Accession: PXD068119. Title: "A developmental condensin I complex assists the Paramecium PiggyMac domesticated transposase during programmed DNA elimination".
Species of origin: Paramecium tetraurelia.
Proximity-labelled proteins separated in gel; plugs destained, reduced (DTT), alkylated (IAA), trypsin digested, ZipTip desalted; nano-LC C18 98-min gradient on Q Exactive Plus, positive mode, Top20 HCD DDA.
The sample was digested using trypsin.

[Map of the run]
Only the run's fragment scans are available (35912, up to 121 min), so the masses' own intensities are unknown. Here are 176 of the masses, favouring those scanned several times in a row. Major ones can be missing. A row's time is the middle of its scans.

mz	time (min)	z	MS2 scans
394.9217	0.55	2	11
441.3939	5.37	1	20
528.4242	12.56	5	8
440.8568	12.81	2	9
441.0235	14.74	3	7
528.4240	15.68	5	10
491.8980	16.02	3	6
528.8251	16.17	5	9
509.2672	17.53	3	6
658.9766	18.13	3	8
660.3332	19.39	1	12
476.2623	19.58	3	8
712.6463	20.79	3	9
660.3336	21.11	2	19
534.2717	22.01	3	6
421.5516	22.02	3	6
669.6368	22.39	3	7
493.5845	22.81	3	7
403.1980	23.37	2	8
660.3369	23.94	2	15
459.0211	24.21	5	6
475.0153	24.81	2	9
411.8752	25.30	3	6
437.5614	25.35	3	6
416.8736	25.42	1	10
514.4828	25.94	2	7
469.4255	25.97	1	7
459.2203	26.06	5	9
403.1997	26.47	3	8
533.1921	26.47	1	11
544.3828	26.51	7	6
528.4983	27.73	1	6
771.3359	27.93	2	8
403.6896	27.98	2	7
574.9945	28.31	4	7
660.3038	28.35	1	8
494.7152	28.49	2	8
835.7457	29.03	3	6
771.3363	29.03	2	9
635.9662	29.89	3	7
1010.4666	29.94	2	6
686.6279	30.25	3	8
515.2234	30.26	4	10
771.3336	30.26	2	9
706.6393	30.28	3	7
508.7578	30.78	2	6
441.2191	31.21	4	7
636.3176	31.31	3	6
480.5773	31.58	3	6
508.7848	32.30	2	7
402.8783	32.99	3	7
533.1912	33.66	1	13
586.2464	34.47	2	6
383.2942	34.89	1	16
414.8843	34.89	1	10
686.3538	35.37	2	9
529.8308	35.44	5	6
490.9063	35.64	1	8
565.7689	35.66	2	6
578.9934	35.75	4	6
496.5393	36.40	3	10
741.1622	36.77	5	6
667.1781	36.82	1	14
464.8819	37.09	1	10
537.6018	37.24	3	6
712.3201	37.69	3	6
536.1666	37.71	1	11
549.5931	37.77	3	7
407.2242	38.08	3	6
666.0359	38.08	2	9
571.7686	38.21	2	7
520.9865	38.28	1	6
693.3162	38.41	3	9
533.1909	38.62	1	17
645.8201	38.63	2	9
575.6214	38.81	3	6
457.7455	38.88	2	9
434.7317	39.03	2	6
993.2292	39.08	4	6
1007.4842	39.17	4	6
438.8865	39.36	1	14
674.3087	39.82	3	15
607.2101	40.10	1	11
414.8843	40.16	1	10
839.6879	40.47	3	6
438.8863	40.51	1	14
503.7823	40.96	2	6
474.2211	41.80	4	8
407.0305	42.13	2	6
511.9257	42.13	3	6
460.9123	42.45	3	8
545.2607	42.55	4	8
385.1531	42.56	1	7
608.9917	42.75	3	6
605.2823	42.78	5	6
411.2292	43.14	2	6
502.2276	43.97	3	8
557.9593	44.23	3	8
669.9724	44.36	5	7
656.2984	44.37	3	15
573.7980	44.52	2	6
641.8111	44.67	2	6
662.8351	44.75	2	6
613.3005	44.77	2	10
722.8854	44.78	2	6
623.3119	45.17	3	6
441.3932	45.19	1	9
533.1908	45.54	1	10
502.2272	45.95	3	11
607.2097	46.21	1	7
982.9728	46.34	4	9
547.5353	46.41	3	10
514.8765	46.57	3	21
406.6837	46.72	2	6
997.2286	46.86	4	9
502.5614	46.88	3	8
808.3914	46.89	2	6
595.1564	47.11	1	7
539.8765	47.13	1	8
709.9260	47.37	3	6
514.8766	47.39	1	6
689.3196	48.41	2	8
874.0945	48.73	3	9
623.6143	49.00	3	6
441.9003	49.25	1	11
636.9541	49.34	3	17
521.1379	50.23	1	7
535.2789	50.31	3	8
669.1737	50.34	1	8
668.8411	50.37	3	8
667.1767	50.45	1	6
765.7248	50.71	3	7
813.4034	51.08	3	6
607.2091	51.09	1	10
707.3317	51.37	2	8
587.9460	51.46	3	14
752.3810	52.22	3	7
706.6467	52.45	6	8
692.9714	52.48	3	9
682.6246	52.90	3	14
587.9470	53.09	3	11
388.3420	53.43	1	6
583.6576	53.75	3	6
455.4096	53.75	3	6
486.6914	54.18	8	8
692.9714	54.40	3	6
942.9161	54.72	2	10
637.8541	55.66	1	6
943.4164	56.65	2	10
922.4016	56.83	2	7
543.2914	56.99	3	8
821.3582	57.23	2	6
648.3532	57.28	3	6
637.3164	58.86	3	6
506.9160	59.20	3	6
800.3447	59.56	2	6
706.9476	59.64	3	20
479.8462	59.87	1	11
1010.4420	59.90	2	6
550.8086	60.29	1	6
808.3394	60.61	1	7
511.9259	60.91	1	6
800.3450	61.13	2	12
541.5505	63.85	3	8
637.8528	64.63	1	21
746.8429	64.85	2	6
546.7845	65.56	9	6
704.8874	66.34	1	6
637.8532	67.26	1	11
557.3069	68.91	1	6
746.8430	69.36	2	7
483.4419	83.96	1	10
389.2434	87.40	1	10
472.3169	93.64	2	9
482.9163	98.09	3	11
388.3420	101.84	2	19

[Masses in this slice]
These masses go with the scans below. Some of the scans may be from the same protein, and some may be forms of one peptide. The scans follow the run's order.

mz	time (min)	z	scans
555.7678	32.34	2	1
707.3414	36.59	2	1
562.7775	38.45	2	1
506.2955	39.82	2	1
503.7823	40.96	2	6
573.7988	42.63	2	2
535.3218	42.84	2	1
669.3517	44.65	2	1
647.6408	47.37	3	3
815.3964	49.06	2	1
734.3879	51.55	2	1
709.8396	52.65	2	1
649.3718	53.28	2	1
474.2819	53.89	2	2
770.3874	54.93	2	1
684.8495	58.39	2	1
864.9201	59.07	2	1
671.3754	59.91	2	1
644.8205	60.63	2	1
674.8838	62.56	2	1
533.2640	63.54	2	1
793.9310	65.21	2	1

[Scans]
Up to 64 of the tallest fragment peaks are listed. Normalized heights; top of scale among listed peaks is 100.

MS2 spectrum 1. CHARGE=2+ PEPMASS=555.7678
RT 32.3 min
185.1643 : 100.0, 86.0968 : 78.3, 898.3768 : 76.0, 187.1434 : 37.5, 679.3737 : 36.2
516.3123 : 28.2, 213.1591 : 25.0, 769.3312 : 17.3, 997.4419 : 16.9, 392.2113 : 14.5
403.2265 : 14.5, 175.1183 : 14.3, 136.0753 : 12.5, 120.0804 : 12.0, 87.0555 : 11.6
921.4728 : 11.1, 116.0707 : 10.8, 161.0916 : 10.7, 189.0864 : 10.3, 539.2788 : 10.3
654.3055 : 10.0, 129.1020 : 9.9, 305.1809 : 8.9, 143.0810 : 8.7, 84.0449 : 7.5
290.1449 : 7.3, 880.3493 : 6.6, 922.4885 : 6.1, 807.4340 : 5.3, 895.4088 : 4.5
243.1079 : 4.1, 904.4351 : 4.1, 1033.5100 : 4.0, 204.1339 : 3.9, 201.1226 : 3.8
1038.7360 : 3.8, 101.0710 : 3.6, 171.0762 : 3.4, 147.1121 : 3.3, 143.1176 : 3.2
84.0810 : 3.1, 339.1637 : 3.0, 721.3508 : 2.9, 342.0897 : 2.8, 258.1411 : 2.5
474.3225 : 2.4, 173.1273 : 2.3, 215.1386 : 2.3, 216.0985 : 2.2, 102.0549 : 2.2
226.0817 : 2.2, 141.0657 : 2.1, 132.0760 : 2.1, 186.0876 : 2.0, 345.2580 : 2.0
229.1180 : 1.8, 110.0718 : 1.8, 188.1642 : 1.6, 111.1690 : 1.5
Ranked matches:
#1 LVEDDFSTGK, 99%
From: Chromosome undetermined scaffold_52, whole genome shotgun sequence (KdC1, Q3SE02)
Assigned peaks:
84.0449  immonium E-H2O
84.0810  immonium K-NH3
86.0968  immonium L/I
102.0549  immonium E
120.0804  immonium F
129.1020  y1-H2O
147.1121  y1
161.0916  internal ST-CO
171.0762  internal ST-H2O
185.1643  a2
189.0864  internal ST
201.1226  internal VE-CO
204.1339  y2
213.1591  b2
229.1180  internal VE
305.1809  y3
392.2113  y4
539.2788  y5
654.3055  y6
769.3312  y7
898.3768  y8
997.4419  y9

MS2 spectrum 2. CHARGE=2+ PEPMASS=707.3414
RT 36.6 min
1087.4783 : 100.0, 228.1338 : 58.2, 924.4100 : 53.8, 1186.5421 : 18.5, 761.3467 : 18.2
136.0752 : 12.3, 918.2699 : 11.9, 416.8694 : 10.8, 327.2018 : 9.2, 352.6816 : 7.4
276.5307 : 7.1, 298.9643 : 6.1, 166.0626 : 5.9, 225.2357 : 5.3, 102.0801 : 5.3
Ranked matches:
#1 INVYYNE[+57.0215]ATGGR, 35%
#2 something unlisted, 65%
From: Tubulin beta chain (bPT2, P33188), if the peptide is right
Assigned peaks:
136.0752  immonium Y
228.1338  b2
327.2018  b3
761.3467  y7
924.4100  y8
1087.4783  y9
1186.5421  y10

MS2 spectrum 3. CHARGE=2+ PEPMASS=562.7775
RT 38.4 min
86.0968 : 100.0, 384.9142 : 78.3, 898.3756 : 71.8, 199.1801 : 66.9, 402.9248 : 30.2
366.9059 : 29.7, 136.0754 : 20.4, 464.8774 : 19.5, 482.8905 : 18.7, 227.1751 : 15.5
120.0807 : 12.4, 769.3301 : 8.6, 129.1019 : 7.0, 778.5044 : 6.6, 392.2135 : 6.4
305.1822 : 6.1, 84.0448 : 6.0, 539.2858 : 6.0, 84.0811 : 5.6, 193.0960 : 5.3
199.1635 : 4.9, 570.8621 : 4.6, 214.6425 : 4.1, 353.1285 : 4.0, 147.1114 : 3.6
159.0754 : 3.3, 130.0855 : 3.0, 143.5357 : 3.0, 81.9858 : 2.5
Ranked matches:
#1 LIEDDFSTGK, 99%
From: a variant or close relative of Chromosome undetermined scaffold_52, whole genome shotgun sequence (KdC1, Q3SE02)
Assigned peaks:
84.0448  immonium E-H2O
84.0811  immonium K-NH3
86.0968  immonium L/I
120.0807  immonium F
129.1019  y1-H2O
130.0855  y1-NH3
147.1114  y1
159.0754  internal TG
199.1801  a2
227.1751  b2
305.1822  y3
392.2135  y4
539.2858  y5
769.3301  y7
898.3756  y8

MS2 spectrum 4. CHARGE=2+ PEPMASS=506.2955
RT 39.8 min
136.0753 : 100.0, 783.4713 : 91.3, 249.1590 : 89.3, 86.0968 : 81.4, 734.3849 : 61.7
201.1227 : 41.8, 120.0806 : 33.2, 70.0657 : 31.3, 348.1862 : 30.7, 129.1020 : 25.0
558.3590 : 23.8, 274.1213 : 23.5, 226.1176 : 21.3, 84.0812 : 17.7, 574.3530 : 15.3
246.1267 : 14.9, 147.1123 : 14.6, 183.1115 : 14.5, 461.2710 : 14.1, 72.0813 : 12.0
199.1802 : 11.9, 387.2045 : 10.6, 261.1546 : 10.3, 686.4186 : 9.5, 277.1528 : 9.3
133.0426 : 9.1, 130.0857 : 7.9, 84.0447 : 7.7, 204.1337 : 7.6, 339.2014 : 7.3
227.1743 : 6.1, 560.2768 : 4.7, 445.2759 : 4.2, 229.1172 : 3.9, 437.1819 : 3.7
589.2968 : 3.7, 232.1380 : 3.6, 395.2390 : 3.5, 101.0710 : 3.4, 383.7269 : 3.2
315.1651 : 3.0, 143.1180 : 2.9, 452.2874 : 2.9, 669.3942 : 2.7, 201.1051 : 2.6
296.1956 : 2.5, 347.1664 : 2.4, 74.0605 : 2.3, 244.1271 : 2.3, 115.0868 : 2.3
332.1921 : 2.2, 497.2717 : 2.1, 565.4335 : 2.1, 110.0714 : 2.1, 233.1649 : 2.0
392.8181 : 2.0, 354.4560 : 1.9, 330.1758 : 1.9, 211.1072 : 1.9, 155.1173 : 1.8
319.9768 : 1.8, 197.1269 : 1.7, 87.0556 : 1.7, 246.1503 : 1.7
Ranked matches:
#1 EVPQLLQGK, 99%
From: Uncharacterized protein (GSPATT00011715001, A0CZC5)
Assigned peaks:
70.0657  immonium P
72.0813  immonium V
84.0447  immonium E-H2O
84.0812  immonium K-NH3
86.0968  immonium L/I
101.0710  immonium Q
129.1020  y1-H2O
130.0857  y1-NH3
147.1123  y1
201.1227  a2
204.1337  y2
211.1072  b2-H2O
229.1172  b2
315.1651  y3-NH3
332.1921  y3
339.2014  internal PQL
383.7269  y7-NH3^2
445.2759  y4
452.2874  internal PQLL
558.3590  y5
669.3942  y6-NH3
686.4186  y6
783.4713  y7

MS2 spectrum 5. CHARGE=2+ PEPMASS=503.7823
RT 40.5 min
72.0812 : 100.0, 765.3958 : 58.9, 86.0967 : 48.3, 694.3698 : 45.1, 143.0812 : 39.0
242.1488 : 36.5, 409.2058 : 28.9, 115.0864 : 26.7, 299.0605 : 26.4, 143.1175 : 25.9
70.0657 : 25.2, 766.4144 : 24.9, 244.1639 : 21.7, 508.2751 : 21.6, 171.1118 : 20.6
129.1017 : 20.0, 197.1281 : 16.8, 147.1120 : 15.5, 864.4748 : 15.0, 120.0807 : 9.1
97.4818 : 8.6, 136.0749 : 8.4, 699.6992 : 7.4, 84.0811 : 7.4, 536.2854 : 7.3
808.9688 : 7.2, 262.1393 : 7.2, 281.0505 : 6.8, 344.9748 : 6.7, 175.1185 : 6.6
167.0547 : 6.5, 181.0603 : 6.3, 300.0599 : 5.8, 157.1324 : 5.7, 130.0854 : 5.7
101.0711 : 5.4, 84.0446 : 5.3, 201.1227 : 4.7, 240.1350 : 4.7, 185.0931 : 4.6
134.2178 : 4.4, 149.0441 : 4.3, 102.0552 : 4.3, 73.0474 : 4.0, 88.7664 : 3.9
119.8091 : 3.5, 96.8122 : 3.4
Ranked matches:
#1 AAVASVVFDK, 99%
From: Major vault protein (GSPATT00028751001, A0BGP9)
Assigned peaks:
72.0812  immonium V
84.0811  immonium K-NH3
115.0864  a2
120.0807  immonium F
129.1017  y1-H2O
130.0854  y1-NH3
143.0812  b2
143.1175  internal AV-CO
147.1120  y1
171.1118  internal AV
242.1488  b3
262.1393  y2
409.2058  y3
508.2751  y4
694.3698  y6
864.4748  y8

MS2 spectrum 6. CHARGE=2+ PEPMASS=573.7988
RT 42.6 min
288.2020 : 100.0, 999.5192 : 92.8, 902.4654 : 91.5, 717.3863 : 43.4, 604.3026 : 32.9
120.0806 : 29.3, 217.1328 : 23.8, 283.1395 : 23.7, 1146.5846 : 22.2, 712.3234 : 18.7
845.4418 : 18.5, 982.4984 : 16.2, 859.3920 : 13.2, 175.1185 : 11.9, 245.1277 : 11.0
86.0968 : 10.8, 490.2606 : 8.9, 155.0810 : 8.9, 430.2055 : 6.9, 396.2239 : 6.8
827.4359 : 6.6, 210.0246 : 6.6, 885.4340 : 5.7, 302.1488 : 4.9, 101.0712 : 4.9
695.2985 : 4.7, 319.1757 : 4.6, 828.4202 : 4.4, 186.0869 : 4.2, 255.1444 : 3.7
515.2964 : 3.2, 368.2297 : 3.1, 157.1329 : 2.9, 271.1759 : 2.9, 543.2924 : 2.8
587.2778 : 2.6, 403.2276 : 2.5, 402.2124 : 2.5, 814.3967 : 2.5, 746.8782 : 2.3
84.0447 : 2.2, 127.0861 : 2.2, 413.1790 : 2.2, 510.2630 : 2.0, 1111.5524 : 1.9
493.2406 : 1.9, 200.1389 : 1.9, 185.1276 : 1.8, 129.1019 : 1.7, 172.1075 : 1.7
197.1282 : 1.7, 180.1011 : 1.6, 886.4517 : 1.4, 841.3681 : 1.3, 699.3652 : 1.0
Ranked matches:
#1 FPGQLNSDLR, 99%
From: Tubulin beta chain (bPT2, P33188)
Assigned peaks:
84.0447  immonium Q-NH3
86.0968  immonium L/I
101.0712  immonium Q
120.0806  immonium F
127.0861  internal PG-CO
155.0810  internal PG
175.1185  y1
186.0869  internal GQ
217.1328  a2
245.1277  b2
271.1759  y2-NH3
283.1395  internal PGQ
288.2020  y2
302.1488  b3
396.2239  internal PGQL
402.2124  a4
403.2276  y3
413.1790  b4-NH3
430.2055  b4
490.2606  y4
510.2630  internal PGQLN
515.2964  a5
543.2924  b5
587.2778  y5-NH3
604.3026  y5
717.3863  y6
827.4359  y7-H2O
828.4202  y7-NH3
845.4418  y7
859.3920  b8
885.4340  y8-NH3
902.4654  y8
982.4984  y9-NH3
999.5192  y9
1146.5846  parent

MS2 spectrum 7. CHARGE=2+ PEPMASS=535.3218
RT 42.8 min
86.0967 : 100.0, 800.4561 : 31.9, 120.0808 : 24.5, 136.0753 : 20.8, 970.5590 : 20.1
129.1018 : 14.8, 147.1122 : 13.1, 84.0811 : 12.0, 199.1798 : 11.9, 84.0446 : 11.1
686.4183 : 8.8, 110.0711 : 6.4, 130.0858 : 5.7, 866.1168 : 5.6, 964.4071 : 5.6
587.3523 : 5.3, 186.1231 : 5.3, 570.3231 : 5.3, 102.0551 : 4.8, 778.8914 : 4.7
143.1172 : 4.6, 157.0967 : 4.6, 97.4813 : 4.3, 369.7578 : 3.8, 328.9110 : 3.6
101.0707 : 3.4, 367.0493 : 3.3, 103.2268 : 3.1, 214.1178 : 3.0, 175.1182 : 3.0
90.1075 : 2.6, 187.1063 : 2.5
Ranked matches:
#1 VGINVQQLAK, 99%
From: Uncharacterized protein (GSPATT00005850001, A0BZN1)
Assigned peaks:
84.0446  immonium Q-NH3
84.0811  immonium K-NH3
86.0967  immonium L/I
101.0707  immonium Q
129.1018  a2
130.0858  y1-NH3
147.1122  y1
157.0967  b2
186.1231  internal NV-CO
214.1178  internal NV
570.3231  y5-NH3
587.3523  y5
686.4183  y6
800.4561  y7
970.5590  y9

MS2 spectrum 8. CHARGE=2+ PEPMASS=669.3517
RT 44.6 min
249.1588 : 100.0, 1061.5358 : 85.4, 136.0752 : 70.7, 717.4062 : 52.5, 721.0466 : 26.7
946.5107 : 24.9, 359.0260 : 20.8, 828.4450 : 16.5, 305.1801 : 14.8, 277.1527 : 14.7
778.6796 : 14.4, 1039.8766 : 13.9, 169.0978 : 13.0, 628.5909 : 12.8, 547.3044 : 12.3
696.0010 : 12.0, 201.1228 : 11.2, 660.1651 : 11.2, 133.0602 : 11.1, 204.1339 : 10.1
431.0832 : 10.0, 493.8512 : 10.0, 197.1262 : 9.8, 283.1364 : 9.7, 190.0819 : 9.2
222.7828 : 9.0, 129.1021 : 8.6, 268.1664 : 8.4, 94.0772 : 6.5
Ranked matches:
#1 IYDTQGIELTGK, 99%
From: Uncharacterized protein (GSPATT00020364001, A0DUH5)
Assigned peaks:
129.1021  y1-H2O
136.0752  immonium Y
204.1339  y2
249.1588  a2
277.1527  b2
305.1801  y3
547.3044  y5
717.4062  y7
828.4450  y8-NH3
946.5107  y9
1061.5358  y10

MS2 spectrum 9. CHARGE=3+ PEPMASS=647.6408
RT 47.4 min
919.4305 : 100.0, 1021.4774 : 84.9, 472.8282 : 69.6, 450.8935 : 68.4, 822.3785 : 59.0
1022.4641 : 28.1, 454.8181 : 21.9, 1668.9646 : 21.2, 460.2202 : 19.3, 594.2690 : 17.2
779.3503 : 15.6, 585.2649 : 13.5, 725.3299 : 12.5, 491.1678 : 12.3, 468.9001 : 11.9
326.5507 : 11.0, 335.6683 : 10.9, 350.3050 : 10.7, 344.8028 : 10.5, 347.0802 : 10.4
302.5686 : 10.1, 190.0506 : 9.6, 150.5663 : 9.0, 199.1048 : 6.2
Ranked matches: unknown

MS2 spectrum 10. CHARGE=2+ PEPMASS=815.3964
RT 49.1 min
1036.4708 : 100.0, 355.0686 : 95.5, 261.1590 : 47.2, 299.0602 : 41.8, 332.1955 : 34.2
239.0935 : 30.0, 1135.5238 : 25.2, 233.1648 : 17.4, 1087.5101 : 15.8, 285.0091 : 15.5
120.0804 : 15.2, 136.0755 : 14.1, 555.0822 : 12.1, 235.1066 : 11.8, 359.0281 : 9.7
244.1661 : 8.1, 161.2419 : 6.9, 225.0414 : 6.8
Ranked matches:
#1 FLAYVSNYEANNPK, 90%
From: Rab GDP dissociation inhibitor (GSPATT00016599001, A0DFG9)
Assigned peaks:
120.0804  immonium F
136.0755  immonium Y
233.1648  a2
235.1066  internal AY
244.1661  y2
261.1590  b2
332.1955  b3
1036.4708  y9
1087.5101  b9
1135.5238  y10

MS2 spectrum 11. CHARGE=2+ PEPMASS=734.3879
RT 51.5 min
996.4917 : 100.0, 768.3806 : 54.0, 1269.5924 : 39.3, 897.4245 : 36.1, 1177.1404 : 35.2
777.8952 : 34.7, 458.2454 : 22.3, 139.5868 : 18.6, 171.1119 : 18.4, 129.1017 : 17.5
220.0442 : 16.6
Ranked matches:
#1 IGSTLVESATQFSK, 90%
From: Protein transport protein SEC23 (GSPATT00002584001, A0DQ67)
Assigned peaks:
129.1017  y1-H2O
171.1119  b2
768.3806  y7
897.4245  y8
996.4917  y9

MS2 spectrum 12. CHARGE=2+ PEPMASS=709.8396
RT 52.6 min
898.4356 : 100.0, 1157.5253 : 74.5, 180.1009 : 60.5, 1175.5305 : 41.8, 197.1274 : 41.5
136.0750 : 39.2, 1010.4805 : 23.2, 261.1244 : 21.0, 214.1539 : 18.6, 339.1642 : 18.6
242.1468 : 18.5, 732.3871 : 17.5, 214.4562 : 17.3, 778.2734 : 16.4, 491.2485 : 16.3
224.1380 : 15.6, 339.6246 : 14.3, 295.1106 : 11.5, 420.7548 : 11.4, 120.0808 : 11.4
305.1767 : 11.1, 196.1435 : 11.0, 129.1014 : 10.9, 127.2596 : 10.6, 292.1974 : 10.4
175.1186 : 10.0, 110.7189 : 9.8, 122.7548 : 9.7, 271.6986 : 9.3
Ranked matches:
#1 LM[+15.9949]FYDLQGEGTK isolated at M+1, 85%
#2 something unlisted, 15%
From: Lysine--tRNA ligase (GSPATT00013037001, A0D3D4)
Assigned peaks:
120.0808  immonium F
129.1014  y1-H2O
136.0750  immonium Y
197.1274  b2-CH4SO
261.1244  b2
305.1767  y3
491.2485  y5
732.3871  y7
1010.4805  y9
1157.5253  y10

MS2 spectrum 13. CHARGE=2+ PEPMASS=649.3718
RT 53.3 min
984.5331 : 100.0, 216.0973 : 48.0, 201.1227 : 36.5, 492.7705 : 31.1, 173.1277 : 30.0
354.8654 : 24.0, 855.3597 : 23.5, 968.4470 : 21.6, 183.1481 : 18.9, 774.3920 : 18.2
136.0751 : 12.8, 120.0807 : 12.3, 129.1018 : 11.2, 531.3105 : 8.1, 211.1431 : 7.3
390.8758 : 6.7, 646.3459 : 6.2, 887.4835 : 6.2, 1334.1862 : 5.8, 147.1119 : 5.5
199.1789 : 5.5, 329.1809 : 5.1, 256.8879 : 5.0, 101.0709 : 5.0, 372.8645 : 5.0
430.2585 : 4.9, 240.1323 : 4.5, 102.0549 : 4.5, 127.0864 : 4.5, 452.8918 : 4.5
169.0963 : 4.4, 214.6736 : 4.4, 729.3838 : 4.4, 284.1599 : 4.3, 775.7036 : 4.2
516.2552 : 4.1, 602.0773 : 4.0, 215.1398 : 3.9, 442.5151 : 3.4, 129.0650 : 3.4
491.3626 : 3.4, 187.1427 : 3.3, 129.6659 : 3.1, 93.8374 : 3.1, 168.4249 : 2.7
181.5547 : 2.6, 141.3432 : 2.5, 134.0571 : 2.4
Ranked matches:
#1 SIIPLQDTPSVK, 99%
From: Peptidase M1 leukotriene A4 hydrolase/aminopeptidase C-terminal domain-containing protein (GSPATT00007464001, A0CGV7)
Assigned peaks:
101.0709  immonium Q
129.1018  y1-H2O
147.1119  y1
173.1277  a2
183.1481  internal IP-CO
201.1227  b2
211.1431  internal IP
284.1599  internal PSV
430.2585  y4
492.7705  y9^2
531.3105  y5
646.3459  y6
774.3920  y7
887.4835  y8
984.5331  y9

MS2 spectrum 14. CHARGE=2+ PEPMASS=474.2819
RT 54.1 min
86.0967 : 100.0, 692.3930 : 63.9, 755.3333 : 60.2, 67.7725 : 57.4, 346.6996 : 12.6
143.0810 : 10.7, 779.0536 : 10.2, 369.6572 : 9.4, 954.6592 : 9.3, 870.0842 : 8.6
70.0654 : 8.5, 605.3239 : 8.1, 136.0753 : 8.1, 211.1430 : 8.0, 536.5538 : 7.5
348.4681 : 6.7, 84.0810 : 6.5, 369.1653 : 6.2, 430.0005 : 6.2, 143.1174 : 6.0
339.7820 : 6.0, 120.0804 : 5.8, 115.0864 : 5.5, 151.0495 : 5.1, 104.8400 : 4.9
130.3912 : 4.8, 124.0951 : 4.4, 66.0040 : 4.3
Ranked matches: unidentified

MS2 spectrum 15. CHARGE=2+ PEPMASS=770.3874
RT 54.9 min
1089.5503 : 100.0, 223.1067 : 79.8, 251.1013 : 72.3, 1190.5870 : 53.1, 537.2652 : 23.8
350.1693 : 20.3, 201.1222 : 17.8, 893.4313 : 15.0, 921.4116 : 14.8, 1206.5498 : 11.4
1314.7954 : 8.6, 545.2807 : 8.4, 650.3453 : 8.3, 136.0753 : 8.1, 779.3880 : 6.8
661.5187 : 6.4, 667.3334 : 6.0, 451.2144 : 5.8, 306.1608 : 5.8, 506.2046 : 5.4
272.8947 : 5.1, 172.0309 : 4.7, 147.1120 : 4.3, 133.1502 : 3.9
Ranked matches:
#1 SYVTPVNEINFEK, 99%
From: Uncharacterized protein (GSPATT00029375001, A0BJN0)
Assigned peaks:
136.0753  immonium Y
147.1120  y1
201.1222  internal VT
223.1067  a2
251.1013  b2
350.1693  b3
451.2144  b4
537.2652  y4
545.2807  y9^2
650.3453  y5
667.3334  internal PVNEIN
779.3880  y6
893.4313  y7
1089.5503  y9

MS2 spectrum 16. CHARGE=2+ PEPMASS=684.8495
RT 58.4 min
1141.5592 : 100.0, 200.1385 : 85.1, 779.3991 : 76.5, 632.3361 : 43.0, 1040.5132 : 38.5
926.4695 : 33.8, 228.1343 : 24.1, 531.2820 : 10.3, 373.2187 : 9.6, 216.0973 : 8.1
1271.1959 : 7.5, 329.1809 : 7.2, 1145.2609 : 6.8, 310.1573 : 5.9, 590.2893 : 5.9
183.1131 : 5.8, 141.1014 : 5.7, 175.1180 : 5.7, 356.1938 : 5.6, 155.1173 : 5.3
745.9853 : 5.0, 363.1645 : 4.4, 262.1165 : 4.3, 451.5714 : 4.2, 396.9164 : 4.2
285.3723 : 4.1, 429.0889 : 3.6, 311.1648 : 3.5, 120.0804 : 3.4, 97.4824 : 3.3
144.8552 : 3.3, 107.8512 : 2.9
Ranked matches:
#1 NITNFFTSAPTR, 99%
From: Uncharacterized protein (GSPATT00028825001, A0BGX3)
Assigned peaks:
120.0804  immonium F
175.1180  y1
200.1385  a2
216.0973  internal TN
228.1343  b2
262.1165  internal NF
329.1809  b3
356.1938  y3-NH3
363.1645  internal TNF
373.2187  y3
531.2820  y5
590.2893  b5
632.3361  y6
779.3991  y7
926.4695  y8
1040.5132  y9
1141.5592  y10

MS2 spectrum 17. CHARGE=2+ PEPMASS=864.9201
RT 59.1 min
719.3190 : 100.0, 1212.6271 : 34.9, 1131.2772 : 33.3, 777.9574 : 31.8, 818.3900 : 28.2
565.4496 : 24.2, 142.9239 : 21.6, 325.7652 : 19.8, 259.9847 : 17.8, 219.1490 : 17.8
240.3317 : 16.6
Ranked matches:
#1 FVTVSDVYVPTDDGSK, 60%
#2 something unlisted, 40%
From: Rab GDP dissociation inhibitor (GSPATT00016599001, A0DFG9), if the peptide is right
Assigned peaks:
219.1490  a2
719.3190  y7
818.3900  y8

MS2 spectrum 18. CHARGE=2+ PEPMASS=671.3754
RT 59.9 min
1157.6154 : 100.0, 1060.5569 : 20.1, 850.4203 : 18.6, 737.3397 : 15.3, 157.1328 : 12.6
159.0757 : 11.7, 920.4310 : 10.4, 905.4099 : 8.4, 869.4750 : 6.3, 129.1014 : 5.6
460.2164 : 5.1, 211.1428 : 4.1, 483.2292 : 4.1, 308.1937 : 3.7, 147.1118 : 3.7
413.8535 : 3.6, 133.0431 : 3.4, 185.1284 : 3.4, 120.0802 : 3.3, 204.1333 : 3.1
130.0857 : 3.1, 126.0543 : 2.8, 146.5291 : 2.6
Ranked matches:
#1 IAPPIIFEEQGK, 99%
From: Protein kinase domain-containing protein (GSPATT00023823001, A0E728)
Assigned peaks:
120.0802  immonium F
129.1014  y1-H2O
130.0857  y1-NH3
147.1118  y1
157.1328  a2
185.1284  b2
204.1333  y2
211.1428  internal PI
308.1937  internal PPI
737.3397  y6
850.4203  y7
1060.5569  y9
1157.6154  y10

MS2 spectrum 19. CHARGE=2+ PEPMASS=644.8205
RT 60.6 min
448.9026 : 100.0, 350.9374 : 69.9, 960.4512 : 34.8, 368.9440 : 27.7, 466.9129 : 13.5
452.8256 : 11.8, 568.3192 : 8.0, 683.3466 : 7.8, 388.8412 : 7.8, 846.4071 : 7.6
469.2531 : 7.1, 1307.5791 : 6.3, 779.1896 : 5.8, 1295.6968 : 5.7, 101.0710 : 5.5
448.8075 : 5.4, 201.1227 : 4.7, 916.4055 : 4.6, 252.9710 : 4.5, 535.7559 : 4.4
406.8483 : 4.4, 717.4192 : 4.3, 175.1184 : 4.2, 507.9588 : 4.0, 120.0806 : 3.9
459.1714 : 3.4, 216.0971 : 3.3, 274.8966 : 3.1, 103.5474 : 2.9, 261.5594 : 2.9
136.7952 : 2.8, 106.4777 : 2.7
Ranked matches:
#1 LSQNYDVFFR, 99%
From: Uncharacterized protein (GSPATT00011715001, A0CZC5)
Assigned peaks:
101.0710  immonium Q
120.0806  immonium F
175.1184  y1
201.1227  b2
469.2531  y3
535.7559  y8-H2O^2
568.3192  y4
683.3466  y5
846.4071  y6
960.4512  y7

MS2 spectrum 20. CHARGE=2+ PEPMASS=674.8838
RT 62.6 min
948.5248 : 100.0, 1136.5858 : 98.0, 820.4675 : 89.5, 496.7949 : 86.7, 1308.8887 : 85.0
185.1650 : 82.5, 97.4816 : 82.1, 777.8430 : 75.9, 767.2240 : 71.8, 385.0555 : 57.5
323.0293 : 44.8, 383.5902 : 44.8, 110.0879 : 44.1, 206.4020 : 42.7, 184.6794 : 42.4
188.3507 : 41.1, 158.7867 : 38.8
Ranked matches:
#1 VLSTQSALNFIR, 90%
From: PAZ and PIWI domain protein (PTIWI13, Q3SE57)
Assigned peaks:
185.1650  a2
820.4675  y7
948.5248  y8
1136.5858  y10

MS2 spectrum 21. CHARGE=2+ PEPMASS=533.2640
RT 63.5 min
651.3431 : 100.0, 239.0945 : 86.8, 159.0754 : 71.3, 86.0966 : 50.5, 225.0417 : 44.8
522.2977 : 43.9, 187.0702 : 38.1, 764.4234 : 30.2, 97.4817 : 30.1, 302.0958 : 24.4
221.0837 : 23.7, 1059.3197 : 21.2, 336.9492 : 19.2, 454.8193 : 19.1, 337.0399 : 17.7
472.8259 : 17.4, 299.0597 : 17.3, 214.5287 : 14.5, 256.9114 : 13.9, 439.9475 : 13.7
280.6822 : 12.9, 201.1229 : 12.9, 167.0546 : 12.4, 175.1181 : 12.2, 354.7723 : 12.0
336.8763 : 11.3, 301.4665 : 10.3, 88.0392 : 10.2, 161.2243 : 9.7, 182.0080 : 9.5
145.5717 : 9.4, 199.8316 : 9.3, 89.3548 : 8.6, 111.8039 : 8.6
Ranked matches:
#1 DADLESFIR, 90%
From: Uncharacterized protein (GSPATT00020364001, A0DUH5)
Assigned peaks:
86.0966  immonium L/I
88.0392  a1
159.0754  a2
175.1181  y1
187.0702  b2
302.0958  b3
522.2977  y4
651.3431  y5
764.4234  y6

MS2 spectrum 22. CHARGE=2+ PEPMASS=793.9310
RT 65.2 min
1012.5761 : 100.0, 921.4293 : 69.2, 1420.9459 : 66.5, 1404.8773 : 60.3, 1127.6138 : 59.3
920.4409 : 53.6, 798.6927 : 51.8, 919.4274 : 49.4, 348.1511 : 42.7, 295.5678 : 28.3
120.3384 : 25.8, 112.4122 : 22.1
Ranked matches:
#1 SPYINPVSGLVVADR, 60%
#2 something unlisted, 40%
From: PAZ and PIWI domain protein (PTIWI13, Q3SE57), if the peptide is right
Assigned peaks:
348.1511  b3
1012.5761  y10
1127.6138  b11

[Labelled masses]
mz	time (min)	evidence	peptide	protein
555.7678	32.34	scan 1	LVEDDFSTGK	KdC1
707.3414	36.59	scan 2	INVYYNE[+57.0215]ATGGR (only a guess)	bPT2, if the peptide is right
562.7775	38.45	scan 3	LIEDDFSTGK	a variant or close relative of KdC1
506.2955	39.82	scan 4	EVPQLLQGK	Uncharacterized protein (A0CZC5)
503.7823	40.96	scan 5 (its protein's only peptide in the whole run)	AAVASVVFDK	Major vault protein (A0BGP9) (rests on one peptide)
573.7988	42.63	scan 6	FPGQLNSDLR	bPT2
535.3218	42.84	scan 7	VGINVQQLAK	Uncharacterized protein (A0BZN1)
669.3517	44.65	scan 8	IYDTQGIELTGK	Uncharacterized protein (A0DUH5)
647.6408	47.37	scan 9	unknown	-
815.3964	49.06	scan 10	FLAYVSNYEANNPK	Rab GDP dissociation inhibitor (A0DFG9)
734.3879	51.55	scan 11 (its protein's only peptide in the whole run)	IGSTLVESATQFSK	Protein transport protein SEC23 (A0DQ67) (rests on one peptide)
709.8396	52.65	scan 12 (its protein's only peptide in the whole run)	LM[+15.9949]FYDLQGEGTK isolated at M+1	Lysine--tRNA ligase (A0D3D4) (rests on one peptide)
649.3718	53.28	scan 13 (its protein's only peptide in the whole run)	SIIPLQDTPSVK	Peptidase M1 leukotriene A4 hydrolase/aminopeptidase C-terminal domain-containing protein (A0CGV7) (rests on one peptide)
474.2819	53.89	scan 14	unknown	-
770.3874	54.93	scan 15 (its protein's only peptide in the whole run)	SYVTPVNEINFEK	Uncharacterized protein (A0BJN0) (rests on one peptide)
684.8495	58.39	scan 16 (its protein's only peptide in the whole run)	NITNFFTSAPTR	Uncharacterized protein (A0BGX3) (rests on one peptide)
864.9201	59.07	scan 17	FVTVSDVYVPTDDGSK (uncertain)	Rab GDP dissociation inhibitor (A0DFG9), if the peptide is right
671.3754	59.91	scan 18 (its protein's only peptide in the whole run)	IAPPIIFEEQGK	Protein kinase domain-containing protein (A0E728) (rests on one peptide)
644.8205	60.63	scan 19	LSQNYDVFFR	Uncharacterized protein (A0CZC5)
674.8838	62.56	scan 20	VLSTQSALNFIR	PTIWI13
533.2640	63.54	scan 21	DADLESFIR	Uncharacterized protein (A0DUH5)
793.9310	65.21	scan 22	SPYINPVSGLVVADR (uncertain)	PTIWI13, if the peptide is right

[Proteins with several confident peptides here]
- Scans 1 and 3: 2 peptides of Chromosome undetermined scaffold_52, whole genome shotgun sequence (KdC1, Q3SE02) or of its close relatives.
- Scans 4 and 19: 2 peptides of Uncharacterized protein (GSPATT00011715001, A0CZC5). These scans cover residues 184-193 and 204-212 of its 310 residues.
- Scans 8 and 21: 2 peptides of Uncharacterized protein (GSPATT00020364001, A0DUH5). These scans cover residues 109-120 and 273-281 of its 286 residues.